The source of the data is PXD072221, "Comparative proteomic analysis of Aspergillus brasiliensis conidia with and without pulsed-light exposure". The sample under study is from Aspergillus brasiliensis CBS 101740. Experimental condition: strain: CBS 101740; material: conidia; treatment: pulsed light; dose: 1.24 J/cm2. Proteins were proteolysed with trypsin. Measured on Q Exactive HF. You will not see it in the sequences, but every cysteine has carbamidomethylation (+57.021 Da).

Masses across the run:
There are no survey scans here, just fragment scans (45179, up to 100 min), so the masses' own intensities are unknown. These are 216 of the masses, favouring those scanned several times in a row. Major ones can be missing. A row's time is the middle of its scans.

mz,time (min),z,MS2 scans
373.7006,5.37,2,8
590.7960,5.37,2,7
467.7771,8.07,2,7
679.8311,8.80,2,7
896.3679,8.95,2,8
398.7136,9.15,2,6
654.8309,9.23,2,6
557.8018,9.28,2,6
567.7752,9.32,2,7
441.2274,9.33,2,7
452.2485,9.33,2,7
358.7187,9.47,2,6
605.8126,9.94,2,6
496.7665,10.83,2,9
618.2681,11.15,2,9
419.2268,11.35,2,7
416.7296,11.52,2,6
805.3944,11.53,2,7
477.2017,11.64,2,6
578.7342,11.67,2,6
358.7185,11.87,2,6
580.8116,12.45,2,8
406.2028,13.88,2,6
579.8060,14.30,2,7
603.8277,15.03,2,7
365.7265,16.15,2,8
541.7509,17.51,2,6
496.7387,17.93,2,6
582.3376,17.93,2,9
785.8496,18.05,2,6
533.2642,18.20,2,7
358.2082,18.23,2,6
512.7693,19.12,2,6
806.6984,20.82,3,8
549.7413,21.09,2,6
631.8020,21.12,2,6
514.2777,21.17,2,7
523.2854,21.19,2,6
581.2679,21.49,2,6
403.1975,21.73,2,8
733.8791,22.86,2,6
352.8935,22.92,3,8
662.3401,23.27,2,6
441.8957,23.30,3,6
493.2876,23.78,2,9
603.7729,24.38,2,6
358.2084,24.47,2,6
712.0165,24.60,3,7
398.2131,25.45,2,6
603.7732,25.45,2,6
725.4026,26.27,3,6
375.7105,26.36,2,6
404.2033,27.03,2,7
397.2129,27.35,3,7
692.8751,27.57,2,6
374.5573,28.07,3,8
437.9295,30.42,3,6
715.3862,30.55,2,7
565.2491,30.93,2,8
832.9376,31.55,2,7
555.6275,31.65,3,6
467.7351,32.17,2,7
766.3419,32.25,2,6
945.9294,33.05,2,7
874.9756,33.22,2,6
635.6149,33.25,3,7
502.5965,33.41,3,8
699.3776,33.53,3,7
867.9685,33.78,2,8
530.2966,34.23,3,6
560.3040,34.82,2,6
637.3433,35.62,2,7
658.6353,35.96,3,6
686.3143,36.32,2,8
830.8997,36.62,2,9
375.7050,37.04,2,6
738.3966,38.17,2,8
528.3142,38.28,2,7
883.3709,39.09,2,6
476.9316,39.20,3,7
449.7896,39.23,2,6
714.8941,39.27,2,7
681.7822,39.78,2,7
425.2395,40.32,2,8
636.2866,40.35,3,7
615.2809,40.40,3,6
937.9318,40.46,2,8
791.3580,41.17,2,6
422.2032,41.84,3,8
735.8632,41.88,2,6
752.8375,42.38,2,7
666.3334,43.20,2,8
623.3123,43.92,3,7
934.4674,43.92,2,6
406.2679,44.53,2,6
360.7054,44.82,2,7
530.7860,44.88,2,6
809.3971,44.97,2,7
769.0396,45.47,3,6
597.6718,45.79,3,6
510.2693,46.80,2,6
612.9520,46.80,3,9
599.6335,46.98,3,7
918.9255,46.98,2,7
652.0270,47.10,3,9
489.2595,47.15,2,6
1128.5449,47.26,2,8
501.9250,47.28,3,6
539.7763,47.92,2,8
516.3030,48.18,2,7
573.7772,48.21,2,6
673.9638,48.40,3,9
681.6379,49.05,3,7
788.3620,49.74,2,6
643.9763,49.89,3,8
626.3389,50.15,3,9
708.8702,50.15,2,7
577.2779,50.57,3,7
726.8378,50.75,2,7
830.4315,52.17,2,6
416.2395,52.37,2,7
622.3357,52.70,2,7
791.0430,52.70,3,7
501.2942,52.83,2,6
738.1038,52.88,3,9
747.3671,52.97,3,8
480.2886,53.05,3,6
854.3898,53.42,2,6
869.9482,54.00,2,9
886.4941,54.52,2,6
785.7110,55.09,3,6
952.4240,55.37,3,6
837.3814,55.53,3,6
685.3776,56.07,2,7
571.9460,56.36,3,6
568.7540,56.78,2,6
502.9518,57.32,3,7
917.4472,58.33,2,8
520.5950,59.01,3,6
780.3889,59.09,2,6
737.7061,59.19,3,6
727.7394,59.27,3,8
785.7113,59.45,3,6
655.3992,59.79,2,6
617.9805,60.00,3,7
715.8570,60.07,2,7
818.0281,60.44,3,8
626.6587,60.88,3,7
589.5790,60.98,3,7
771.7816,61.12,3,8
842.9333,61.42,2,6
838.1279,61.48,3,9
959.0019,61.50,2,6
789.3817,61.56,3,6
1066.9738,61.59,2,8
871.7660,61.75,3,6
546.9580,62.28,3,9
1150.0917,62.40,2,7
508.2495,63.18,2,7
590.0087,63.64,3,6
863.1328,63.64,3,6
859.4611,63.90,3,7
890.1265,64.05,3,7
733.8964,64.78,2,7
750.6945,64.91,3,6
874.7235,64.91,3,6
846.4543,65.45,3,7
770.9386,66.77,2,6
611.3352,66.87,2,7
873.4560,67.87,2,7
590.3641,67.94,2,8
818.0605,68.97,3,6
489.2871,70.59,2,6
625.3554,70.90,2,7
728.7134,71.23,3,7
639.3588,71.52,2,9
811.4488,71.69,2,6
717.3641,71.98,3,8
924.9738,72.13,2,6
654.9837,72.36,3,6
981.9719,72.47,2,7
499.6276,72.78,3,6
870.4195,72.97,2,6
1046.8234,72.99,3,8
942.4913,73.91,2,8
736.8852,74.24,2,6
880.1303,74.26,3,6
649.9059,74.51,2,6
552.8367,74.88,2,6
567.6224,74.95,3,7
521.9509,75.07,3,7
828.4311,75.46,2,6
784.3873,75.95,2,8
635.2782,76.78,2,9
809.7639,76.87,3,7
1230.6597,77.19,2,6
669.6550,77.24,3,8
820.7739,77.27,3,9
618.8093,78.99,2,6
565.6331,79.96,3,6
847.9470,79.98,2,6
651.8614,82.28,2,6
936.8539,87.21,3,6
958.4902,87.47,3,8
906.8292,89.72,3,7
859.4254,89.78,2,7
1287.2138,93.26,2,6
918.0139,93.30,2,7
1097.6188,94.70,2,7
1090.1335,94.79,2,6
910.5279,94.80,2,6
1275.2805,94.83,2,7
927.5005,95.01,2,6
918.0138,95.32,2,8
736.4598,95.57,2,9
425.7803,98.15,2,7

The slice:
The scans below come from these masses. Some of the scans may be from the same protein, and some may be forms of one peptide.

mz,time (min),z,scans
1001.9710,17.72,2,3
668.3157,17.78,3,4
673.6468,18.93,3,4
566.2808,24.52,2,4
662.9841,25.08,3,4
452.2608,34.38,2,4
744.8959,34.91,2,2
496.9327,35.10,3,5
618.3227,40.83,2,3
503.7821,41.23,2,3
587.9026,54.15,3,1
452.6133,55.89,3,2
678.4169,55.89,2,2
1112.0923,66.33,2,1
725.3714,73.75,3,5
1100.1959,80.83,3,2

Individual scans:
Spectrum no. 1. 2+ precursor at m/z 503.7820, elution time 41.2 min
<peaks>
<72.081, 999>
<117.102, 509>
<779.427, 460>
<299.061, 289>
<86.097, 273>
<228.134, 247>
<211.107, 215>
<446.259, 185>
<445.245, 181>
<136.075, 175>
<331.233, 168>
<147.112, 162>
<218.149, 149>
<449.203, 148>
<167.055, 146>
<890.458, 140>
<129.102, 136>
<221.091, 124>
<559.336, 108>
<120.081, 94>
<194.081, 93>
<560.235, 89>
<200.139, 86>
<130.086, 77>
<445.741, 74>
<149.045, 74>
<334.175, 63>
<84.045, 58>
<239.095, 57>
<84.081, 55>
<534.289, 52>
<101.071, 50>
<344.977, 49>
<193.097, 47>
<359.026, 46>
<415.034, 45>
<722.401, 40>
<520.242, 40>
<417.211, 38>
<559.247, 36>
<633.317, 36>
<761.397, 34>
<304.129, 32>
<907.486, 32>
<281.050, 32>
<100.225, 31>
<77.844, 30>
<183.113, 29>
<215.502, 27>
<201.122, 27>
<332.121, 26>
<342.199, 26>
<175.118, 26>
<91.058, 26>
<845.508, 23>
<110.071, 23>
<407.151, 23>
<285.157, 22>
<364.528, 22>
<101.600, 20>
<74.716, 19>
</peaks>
Assigned peaks:
* 72.08 = V immonium
* 84.05 = Q-NH3 immonium
* 84.08 = K-NH3 immonium
* 86.10 = L/I immonium
* 101.07 = Q immonium
* 129.10 = y1-H2O
* 130.09 = y1-NH3
* 136.08 = Y immonium
* 147.11 = y1
* 193.10 = int. GY-CO
* 200.14 = a2
* 201.12 = y2-NH3
* 211.11 = b2-NH3
* 218.15 = y2
* 221.09 = int. GY
* 228.13 = b2
* 285.16 = b3
* 331.23 = y3
* 334.18 = int. GYL
* 342.20 = int. LDL
* 445.25 = y8-H2O 2+
* 446.26 = y4
* 449.20 = int. GYLD
* 722.40 = y6
* 779.43 = y7
* 890.46 = y8-NH3
* 907.49 = y8
Assignment: VQGYLDLAK, 99%

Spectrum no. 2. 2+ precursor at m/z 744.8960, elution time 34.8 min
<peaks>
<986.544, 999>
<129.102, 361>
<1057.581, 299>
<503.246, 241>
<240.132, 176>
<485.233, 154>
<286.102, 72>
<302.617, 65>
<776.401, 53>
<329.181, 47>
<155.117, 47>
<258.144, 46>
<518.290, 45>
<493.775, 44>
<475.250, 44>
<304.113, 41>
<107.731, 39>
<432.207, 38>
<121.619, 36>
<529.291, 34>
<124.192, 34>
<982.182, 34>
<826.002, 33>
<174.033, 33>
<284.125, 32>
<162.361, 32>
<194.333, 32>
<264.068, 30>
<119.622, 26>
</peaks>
Assigned peaks:
* 240.13 = int. EK-H2O
* 258.14 = int. EK
* 286.10 = b3-H2O
* 304.11 = b3
* 329.18 = int. EKA
* 432.21 = b4
* 475.25 = a5
* 485.23 = b5-H2O
* 493.78 = y9 2+
* 503.25 = b5
* 529.29 = y10 2+
* 776.40 = y7
* 986.54 = y9
* 1057.58 = y10
Assignment: SSEKAPLSCLVAAR, 90%

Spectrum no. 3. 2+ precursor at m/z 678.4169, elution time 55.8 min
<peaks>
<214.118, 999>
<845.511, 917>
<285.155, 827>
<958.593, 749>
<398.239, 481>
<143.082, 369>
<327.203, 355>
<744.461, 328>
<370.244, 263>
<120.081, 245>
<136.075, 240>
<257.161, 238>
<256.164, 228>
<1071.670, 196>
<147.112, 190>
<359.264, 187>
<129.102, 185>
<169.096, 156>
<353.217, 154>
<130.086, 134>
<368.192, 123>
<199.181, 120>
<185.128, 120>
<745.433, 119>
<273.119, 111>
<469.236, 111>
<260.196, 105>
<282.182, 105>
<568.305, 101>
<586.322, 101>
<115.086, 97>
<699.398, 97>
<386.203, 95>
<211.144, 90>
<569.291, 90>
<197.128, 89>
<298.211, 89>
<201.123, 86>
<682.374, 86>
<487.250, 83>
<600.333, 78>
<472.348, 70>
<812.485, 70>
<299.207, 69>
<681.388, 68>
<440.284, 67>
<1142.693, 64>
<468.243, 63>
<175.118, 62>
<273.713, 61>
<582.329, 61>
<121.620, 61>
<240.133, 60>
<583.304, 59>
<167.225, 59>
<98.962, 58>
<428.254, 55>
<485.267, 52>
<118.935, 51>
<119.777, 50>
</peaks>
Assigned peaks:
* 115.09 = a2
* 129.10 = y1-H2O
* 130.09 = y1-NH3
* 143.08 = b2
* 147.11 = y1
* 185.13 = int. AL
* 214.12 = b3
* 256.16 = int. AAL
* 257.16 = a4
* 260.20 = y2
* 273.12 = int. TGN
* 285.16 = b4
* 298.21 = int. ALI
* 327.20 = int. AAAL
* 359.26 = y3
* 370.24 = a5
* 386.20 = int. ITGN
* 398.24 = b5
* 472.35 = y4
* 744.46 = y7
* 845.51 = y8
* 958.59 = y9
* 1071.67 = y10
Assignment: AAAALITGNTIVIK, 99%

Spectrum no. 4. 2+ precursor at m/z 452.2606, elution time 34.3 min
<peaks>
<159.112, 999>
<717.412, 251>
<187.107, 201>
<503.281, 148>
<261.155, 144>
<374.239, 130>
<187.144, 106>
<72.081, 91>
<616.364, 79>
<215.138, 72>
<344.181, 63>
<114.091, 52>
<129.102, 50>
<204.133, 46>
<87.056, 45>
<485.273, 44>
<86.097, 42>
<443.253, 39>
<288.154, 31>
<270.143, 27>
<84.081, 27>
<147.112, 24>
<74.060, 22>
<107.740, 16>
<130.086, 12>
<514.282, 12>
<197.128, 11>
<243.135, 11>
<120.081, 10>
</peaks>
Assigned peaks:
* 72.08 = V immonium
* 74.06 = T immonium
* 84.08 = K-NH3 immonium
* 86.10 = L/I immonium
* 129.10 = y1-H2O
* 130.09 = y1-NH3
* 147.11 = y1
* 159.11 = a2
* 187.11 = b2
* 187.14 = int. TL-CO
* 197.13 = int. TL-H2O
* 204.13 = y2
* 215.14 = int. TL
* 243.14 = y5-H2O 2+
* 261.16 = y3
* 270.14 = b3-H2O
* 288.15 = b3
* 344.18 = int. TLE
* 374.24 = y4
* 443.25 = prec-H2O 2+
* 485.27 = y5-H2O
* 503.28 = y5
* 616.36 = y6
* 717.41 = y7
Assignment: SVTLELGGK, 99%

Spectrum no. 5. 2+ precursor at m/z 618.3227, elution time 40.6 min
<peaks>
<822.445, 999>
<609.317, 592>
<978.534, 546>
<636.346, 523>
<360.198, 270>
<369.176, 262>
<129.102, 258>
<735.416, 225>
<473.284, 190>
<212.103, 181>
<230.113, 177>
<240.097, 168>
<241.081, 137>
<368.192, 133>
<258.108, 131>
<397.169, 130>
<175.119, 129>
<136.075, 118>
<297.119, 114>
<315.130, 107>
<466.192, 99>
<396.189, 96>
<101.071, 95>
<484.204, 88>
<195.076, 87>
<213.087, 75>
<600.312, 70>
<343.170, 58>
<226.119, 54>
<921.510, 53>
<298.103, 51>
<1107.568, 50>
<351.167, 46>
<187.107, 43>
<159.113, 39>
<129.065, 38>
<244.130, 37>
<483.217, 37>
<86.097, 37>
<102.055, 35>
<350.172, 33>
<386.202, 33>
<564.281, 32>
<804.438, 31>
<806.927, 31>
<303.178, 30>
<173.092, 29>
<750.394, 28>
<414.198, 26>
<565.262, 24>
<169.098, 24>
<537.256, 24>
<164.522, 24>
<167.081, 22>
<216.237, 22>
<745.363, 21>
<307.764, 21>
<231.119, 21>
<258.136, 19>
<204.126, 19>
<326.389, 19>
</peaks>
Assigned peaks:
* 86.10 = L/I immonium
* 101.07 = a1
* 102.06 = E immonium
* 129.07 = int. GA
* 136.08 = Y immonium
* 159.11 = int. VS-CO
* 169.10 = int. VS-H2O
* 175.12 = y1
* 187.11 = int. VS
* 226.12 = int. GVS-H2O
* 230.11 = a2
* 240.10 = b2-H2O
* 241.08 = b2-NH3
* 244.13 = int. GVS
* 258.11 = b2
* 297.12 = b3-H2O
* 298.10 = b3-NH3
* 303.18 = y3
* 315.13 = b3
* 343.17 = y4-NH3
* 350.17 = int. SVY
* 360.20 = y4
* 386.20 = a4
* 396.19 = b4-H2O
* 397.17 = b4-NH3
* 414.20 = b4
* 473.28 = y5
* 483.22 = b5-H2O
* 484.20 = b5-NH3
* 609.32 = prec-H2O 2+
* 636.35 = y6
* 735.42 = y7
* 804.44 = y8-H2O
* 822.45 = y8
* 921.51 = y9
* 978.53 = y10
* 1107.57 = y11
Assignment: QEGVSVYLGGAR, 99%

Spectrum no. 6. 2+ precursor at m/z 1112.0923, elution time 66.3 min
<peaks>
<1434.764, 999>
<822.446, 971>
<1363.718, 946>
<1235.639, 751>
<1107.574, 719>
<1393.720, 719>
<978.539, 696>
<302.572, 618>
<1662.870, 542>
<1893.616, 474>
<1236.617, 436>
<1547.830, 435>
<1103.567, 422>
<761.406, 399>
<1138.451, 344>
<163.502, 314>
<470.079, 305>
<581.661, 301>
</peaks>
Against scan 5, the neutral mass is about 987.54 Da heavier. Shared peaks include that scan's y8, y10 and y11.
Assigned peaks:
* 822.45 = y8
* 978.54 = y10
* 1103.57 = prec-NH3 2+
* 1107.57 = y11
* 1235.64 = y12
* 1363.72 = y13
* 1434.76 = y14
* 1547.83 = y15
* 1662.87 = y16
Assignment: VQGYLDLAKQEGVSVYLGGAR, 90%

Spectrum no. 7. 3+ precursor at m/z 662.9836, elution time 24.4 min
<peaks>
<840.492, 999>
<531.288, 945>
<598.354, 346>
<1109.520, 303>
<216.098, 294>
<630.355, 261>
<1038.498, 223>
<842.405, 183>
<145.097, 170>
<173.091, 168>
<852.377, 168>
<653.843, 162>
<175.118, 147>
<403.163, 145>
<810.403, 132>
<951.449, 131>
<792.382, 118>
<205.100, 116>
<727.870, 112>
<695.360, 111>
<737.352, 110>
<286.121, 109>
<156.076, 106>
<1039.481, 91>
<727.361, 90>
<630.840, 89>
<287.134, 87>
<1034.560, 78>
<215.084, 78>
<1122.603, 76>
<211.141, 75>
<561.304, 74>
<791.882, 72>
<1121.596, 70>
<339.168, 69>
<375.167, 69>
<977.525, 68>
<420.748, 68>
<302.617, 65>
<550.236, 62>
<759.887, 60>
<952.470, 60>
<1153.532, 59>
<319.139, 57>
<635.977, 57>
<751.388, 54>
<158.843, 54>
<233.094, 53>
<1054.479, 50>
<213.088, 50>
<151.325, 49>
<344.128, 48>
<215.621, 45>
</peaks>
Assigned peaks:
* 175.12 = y1
* 403.16 = b4-H2O
* 420.75 = y8 2+
* 531.29 = y5
* 561.30 = y11 2+
* 630.36 = y6
* 653.84 = y13 2+
* 840.49 = y8
* 1034.56 = y10
* 1121.60 = y11
* 1122.60 = y11 M+1
Assignment: STMTEMGQSGHPLVPGTTR, 90%

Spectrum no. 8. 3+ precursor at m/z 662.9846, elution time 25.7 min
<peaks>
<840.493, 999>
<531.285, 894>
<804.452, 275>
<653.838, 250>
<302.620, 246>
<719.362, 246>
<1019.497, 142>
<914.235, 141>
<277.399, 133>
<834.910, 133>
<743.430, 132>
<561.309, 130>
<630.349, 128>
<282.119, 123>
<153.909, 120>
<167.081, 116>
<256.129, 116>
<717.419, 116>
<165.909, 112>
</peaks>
Same precursor as scan 7. Recurring here: that scan's y5, y6, y8, y11 2+ and y13 2+.
Assigned peaks:
* 256.13 = int. PGT
* 282.12 = int. SGH
* 531.29 = y5
* 561.31 = y11 2+
* 630.35 = y6
* 653.84 = y13 2+
* 719.36 = y14 2+
* 743.43 = y7
* 840.49 = y8
Assignment: STMTEMGQSGHPLVPGTTR, 90%

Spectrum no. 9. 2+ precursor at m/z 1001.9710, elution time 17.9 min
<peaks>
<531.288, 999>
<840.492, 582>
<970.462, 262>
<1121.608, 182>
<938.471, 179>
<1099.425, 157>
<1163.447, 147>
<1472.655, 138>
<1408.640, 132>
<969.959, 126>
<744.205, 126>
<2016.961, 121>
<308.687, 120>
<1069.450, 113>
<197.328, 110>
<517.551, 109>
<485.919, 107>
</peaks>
Assigned peaks:
* 531.29 = y5
* 840.49 = y8
* 1121.61 = y11
* 1163.45 = b11
* 1472.66 = b14
Assignment: STMTEM(+15.99)GQSGHPLVPGTTR, 35%; else STM(+15.99)TEMGQSGHPLVPGTTR, 25%; else none of these, 40%

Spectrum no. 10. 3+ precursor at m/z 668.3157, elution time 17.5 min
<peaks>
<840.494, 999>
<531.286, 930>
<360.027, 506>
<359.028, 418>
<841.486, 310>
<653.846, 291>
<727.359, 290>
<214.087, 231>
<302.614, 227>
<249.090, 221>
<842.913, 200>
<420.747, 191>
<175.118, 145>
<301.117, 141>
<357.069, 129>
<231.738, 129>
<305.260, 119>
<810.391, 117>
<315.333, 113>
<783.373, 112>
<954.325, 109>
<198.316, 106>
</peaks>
Relative to scan 8, the neutral mass is about 15.99 Da heavier. Recurring here: scan 8's y5, y8 and y13 2+. Moved by the same mass, divided by the ion's charge: scan 8's y14 2+ to 727.36.
Assigned peaks:
* 175.12 = y1
* 420.75 = y8 2+
* 531.29 = y5
* 653.85 = y13 2+
* 727.36 = y14 2+
* 783.37 = y15-NH3 2+
* 840.49 = y8
Assignment: STMTEM(+15.99)GQSGHPLVPGTTR, 85%; else STM(+15.99)TEMGQSGHPLVPGTTR, 5%

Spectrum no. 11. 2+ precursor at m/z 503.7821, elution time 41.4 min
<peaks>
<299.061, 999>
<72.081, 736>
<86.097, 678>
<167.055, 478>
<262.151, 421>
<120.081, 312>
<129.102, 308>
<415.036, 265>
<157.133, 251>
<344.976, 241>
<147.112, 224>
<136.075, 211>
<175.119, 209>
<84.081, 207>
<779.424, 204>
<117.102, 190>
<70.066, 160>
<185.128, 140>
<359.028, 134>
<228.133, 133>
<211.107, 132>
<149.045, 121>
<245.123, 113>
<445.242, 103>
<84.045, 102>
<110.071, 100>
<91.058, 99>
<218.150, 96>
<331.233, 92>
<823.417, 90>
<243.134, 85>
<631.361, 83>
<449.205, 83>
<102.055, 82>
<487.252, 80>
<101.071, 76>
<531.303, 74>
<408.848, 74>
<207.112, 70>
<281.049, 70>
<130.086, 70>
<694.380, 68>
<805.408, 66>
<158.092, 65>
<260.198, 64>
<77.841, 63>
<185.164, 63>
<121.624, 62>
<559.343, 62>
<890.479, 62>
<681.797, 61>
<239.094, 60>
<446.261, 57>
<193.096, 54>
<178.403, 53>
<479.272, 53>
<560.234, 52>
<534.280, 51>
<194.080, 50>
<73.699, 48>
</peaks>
Same precursor as scan 1 and at about the same time. Recurring here: that scan's b2, y1, y2, y3, y4 and y7.
Assigned peaks:
* 72.08 = V immonium
* 84.05 = Q-NH3 immonium
* 84.08 = K-NH3 immonium
* 86.10 = L/I immonium
* 101.07 = Q immonium
* 129.10 = y1-H2O
* 130.09 = y1-NH3
* 136.08 = Y immonium
* 147.11 = y1
* 211.11 = b2-NH3
* 218.15 = y2
* 228.13 = b2
* 331.23 = y3
* 445.24 = y8-H2O 2+
* 446.26 = y4
* 559.34 = y5
* 779.42 = y7
Assignment: VQGYLDLAK, 99%

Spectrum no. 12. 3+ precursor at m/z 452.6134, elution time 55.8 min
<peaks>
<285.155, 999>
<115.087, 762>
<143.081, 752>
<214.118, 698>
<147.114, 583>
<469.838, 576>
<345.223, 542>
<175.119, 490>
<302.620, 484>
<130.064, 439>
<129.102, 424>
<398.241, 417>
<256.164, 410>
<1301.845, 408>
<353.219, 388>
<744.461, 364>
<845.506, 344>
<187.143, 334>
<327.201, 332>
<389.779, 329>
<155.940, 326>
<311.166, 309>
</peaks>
Same neutral mass as scan 3, at another charge and at about the same time. Shared peaks include that scan's b2, b3, b4, b5, y1, y7 and y8.
Assigned peaks:
* 115.09 = a2
* 129.10 = y1-H2O
* 143.08 = b2
* 147.11 = y1
* 214.12 = b3
* 256.16 = int. AAL
* 285.16 = b4
* 327.20 = int. AAAL
* 398.24 = b5
* 744.46 = y7
* 845.51 = y8
Assignment: AAAALITGNTIVIK, 99%

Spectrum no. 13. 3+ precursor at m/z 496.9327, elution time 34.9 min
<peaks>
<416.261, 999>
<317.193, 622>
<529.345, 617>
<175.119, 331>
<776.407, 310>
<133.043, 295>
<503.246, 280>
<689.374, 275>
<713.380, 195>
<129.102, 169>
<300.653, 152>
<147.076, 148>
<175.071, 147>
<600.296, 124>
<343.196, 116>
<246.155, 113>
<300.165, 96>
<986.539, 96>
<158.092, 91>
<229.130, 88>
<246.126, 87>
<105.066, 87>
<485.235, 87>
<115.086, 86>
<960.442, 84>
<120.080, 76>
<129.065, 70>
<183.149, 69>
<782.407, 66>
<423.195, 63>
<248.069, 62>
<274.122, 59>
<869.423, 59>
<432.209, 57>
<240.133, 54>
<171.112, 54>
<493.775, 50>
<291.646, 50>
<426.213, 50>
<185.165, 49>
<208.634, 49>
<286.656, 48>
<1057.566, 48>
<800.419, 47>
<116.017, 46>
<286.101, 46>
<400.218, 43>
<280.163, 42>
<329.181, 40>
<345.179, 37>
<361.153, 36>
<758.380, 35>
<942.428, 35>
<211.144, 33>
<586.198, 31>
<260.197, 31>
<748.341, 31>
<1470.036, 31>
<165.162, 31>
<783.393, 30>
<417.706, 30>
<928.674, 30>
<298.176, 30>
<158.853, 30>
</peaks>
Same neutral mass as scan 2, in a different charge state and at about the same time. Shared peaks include scan 2's b4, b5, y7, y9 and y9 2+.
Assigned peaks:
* 133.04 = C(cam) immonium
* 147.08 = a2
* 158.09 = y1-NH3
* 171.11 = int. VA
* 175.07 = b2
* 175.12 = y1
* 183.15 = int. PL-CO
* 208.63 = y4 2+
* 211.14 = int. PL
* 229.13 = y2-NH3
* 246.13 = int. CL-CO
* 246.16 = y2
* 248.07 = int. SC
* 274.12 = int. CL
* 280.16 = int. PLS-H2O
* 286.10 = b3-H2O
* 291.65 = b6-H2O 2+
* 298.18 = int. PLS
* 300.17 = y3-NH3
* 300.65 = b6 2+
* 317.19 = y3
* 329.18 = int. EKA
* 345.18 = int. SEK
* 361.15 = int. LSC
* 416.26 = y4
* 432.21 = b4
* 485.24 = b5-H2O
* 493.78 = y9 2+
* 503.25 = b5
* 529.35 = y5
* 600.30 = b6
* 689.37 = y6
* 713.38 = b7
* 776.41 = y7
* 782.41 = b8-H2O
* 783.39 = b8-NH3
* 800.42 = b8
* 942.43 = b9-H2O
* 960.44 = b9
* 986.54 = y9
Assignment: SSEKAPLSCLVAAR, 99%

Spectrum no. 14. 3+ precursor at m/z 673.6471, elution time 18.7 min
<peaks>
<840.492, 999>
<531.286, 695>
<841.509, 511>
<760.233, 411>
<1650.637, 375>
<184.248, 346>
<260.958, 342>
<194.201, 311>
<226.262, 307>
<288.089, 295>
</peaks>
Assigned peaks:
* 531.29 = y5
* 840.49 = y8
Assignment: STM(+15.99)TEM(+15.99)GQSGHPLVPGTTR, 60%; else none of these, 40%

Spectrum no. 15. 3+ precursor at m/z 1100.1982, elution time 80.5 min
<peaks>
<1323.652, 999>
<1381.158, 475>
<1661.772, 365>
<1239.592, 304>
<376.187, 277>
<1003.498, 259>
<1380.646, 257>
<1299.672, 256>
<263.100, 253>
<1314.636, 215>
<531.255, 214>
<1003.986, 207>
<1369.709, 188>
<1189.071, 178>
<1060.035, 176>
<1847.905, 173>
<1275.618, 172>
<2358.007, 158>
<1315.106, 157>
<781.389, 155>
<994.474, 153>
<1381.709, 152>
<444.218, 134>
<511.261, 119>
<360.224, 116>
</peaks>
Assigned peaks:
* 263.10 = b2
* 360.22 = y4
* 376.19 = b3
* 994.47 = y20-H2O 2+
* 1003.50 = y20 2+
* 1060.04 = y21 2+
* 1189.07 = y23 2+
* 1239.59 = y24 2+
* 1314.64 = y26-H2O 2+
* 1323.65 = y26 2+
* 1369.71 = y14
* 1380.65 = b12
* 1847.91 = y18
Assignment: FDLYNPATEELSASVYEAGPEDVDRAVAAAK, 90%

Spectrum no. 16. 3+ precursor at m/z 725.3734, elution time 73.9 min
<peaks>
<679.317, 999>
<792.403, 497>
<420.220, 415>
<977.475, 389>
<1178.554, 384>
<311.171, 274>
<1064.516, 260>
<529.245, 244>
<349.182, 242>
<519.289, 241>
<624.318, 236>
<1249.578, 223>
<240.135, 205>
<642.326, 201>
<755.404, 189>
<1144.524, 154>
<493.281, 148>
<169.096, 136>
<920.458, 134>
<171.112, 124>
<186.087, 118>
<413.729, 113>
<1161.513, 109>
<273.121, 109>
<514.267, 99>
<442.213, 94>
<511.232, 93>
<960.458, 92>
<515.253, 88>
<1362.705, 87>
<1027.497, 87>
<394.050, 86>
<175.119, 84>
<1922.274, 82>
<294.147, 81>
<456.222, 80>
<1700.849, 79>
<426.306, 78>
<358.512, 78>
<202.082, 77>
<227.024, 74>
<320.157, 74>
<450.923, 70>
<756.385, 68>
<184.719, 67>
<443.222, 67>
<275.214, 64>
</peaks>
Assigned peaks:
* 169.10 = int. PA
* 171.11 = b2
* 175.12 = y1
* 186.09 = int. AN
* 202.08 = int. NS
* 240.14 = int. PAA
* 273.12 = int. ANS
* 311.17 = int. PAAA
* 349.18 = y3
* 420.22 = y4
* 442.21 = int. PAAAM
* 519.29 = y5
* 529.25 = int. PAAAMS
* 679.32 = y6
* 792.40 = y7
* 920.46 = y8
* 960.46 = y9-NH3
* 977.48 = y9
* 1064.52 = y10
* 1178.55 = y11
* 1249.58 = y12
Assignment: AVPAAAMSILANSGQICVASSR, 99%

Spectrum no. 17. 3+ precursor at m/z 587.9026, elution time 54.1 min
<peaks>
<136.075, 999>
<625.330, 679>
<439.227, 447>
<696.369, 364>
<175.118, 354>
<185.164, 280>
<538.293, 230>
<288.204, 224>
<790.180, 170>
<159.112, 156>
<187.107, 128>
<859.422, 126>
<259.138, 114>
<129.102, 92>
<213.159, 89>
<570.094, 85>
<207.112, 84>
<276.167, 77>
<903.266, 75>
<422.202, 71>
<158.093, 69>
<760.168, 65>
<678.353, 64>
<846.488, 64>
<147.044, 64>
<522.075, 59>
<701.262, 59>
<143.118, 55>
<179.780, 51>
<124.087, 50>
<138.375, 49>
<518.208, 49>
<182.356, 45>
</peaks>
Assigned peaks:
* 136.08 = Y immonium
* 158.09 = a2
* 159.11 = int. SV-CO
* 175.12 = y1
* 187.11 = int. SV
* 259.14 = y2-NH3
* 276.17 = y2
* 422.20 = y3-NH3
* 439.23 = y3
* 538.29 = y4
* 570.09 = b5
* 625.33 = y5
* 678.35 = y6-H2O
* 696.37 = y6
* 790.18 = b7
* 859.42 = y7
* 903.27 = b8
Assignment: ANDSEYGLYASVYTR, carrying an iron(III) ion in place of three protons (+52.911 Da) at an undetermined site, 90%

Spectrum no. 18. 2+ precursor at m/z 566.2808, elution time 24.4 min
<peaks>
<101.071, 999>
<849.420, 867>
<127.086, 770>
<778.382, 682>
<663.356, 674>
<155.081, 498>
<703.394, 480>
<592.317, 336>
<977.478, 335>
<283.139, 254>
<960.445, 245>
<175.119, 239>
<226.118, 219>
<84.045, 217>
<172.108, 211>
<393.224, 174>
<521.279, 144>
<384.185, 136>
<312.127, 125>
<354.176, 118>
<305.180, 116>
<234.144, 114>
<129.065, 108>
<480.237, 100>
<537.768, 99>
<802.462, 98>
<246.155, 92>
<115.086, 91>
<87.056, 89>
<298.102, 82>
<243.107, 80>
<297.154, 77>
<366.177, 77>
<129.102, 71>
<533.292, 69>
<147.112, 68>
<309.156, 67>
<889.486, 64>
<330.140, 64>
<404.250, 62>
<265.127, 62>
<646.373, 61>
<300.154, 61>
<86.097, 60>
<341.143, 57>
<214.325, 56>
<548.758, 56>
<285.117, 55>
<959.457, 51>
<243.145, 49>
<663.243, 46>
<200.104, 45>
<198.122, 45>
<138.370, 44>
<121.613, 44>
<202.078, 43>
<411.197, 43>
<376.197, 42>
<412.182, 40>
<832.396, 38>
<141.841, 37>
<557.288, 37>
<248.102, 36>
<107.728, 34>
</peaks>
Assigned peaks:
* 84.05 = Q-NH3 immonium
* 101.07 = Q immonium
* 127.09 = a2
* 155.08 = b2
* 172.11 = int. QA-CO
* 175.12 = y1
* 198.12 = int. PQ-CO
* 200.10 = int. QA
* 226.12 = int. PQ
* 246.16 = y2
* 265.13 = b3-H2O
* 283.14 = b3
* 297.15 = int. PQA
* 354.18 = b4
* 376.20 = y3-NH3
* 393.22 = y3
* 412.18 = int. PQAD
* 480.24 = y9-H2O 2+
* 521.28 = y4
* 537.77 = y10 2+
* 592.32 = y5
* 663.36 = y6
* 778.38 = y7
* 832.40 = y8-NH3
* 849.42 = y8
* 960.45 = y9-NH3
* 977.48 = y9
Assignment: GPQADAAQFAR, 99%

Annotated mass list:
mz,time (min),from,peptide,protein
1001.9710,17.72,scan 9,STMTEM(+15.99)GQSGHPLVPGTTR (only a guess),"aldehyde dehydrogenase (NAD(+)) (A0A1L9U790), if the peptide is right"
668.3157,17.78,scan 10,STMTEM(+15.99)GQSGHPLVPGTTR (site uncertain),aldehyde dehydrogenase (NAD(+)) (A0A1L9U790)
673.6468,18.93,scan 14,STM(+15.99)TEM(+15.99)GQSGHPLVPGTTR (uncertain),"aldehyde dehydrogenase (NAD(+)) (A0A1L9U790), if the peptide is right"
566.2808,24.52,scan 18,GPQADAAQFAR,aldehyde dehydrogenase (NAD(+)) (A0A1L9U790)
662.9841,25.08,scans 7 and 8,STMTEMGQSGHPLVPGTTR,aldehyde dehydrogenase (NAD(+)) (A0A1L9U790)
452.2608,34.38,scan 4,SVTLELGGK,aldehyde dehydrogenase (NAD(+)) (A0A1L9U790)
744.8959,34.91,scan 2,SSEKAPLSCLVAAR,aldehyde dehydrogenase (NAD(+)) (A0A1L9U790)
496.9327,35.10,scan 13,SSEKAPLSCLVAAR,aldehyde dehydrogenase (NAD(+)) (A0A1L9U790)
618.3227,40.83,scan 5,QEGVSVYLGGAR,aldehyde dehydrogenase (NAD(+)) (A0A1L9U790)
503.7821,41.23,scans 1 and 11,VQGYLDLAK,aldehyde dehydrogenase (NAD(+)) (A0A1L9U790)
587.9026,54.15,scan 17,"ANDSEYGLYASVYTR plus an iron(III) ion in place of three protons (+52.911 Da), site not determined",aldehyde dehydrogenase (NAD(+)) (A0A1L9U790)
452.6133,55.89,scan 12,AAAALITGNTIVIK,aldehyde dehydrogenase (NAD(+)) (A0A1L9U790)
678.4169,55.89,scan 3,AAAALITGNTIVIK,aldehyde dehydrogenase (NAD(+)) (A0A1L9U790)
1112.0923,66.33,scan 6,VQGYLDLAKQEGVSVYLGGAR,aldehyde dehydrogenase (NAD(+)) (A0A1L9U790)
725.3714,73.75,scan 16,AVPAAAMSILANSGQICVASSR,aldehyde dehydrogenase (NAD(+)) (A0A1L9U790)
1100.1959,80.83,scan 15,FDLYNPATEELSASVYEAGPEDVDRAVAAAK,aldehyde dehydrogenase (NAD(+)) (A0A1L9U790)

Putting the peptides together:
- Scans 1, 2, 3, 4, 5, 6, 7, 8, 10, 11, 12, 13, 15, 16, 17 and 18: 11 peptides of aldehyde dehydrogenase (NAD(+)) (ASPBRDRAFT_33923, A0A1L9U790). These scans cover residues 34-64, 171-198, 256-264, 278-299, 316-366 and 413-427 of its 489 residues. Scans 9 and 14 may belong here too.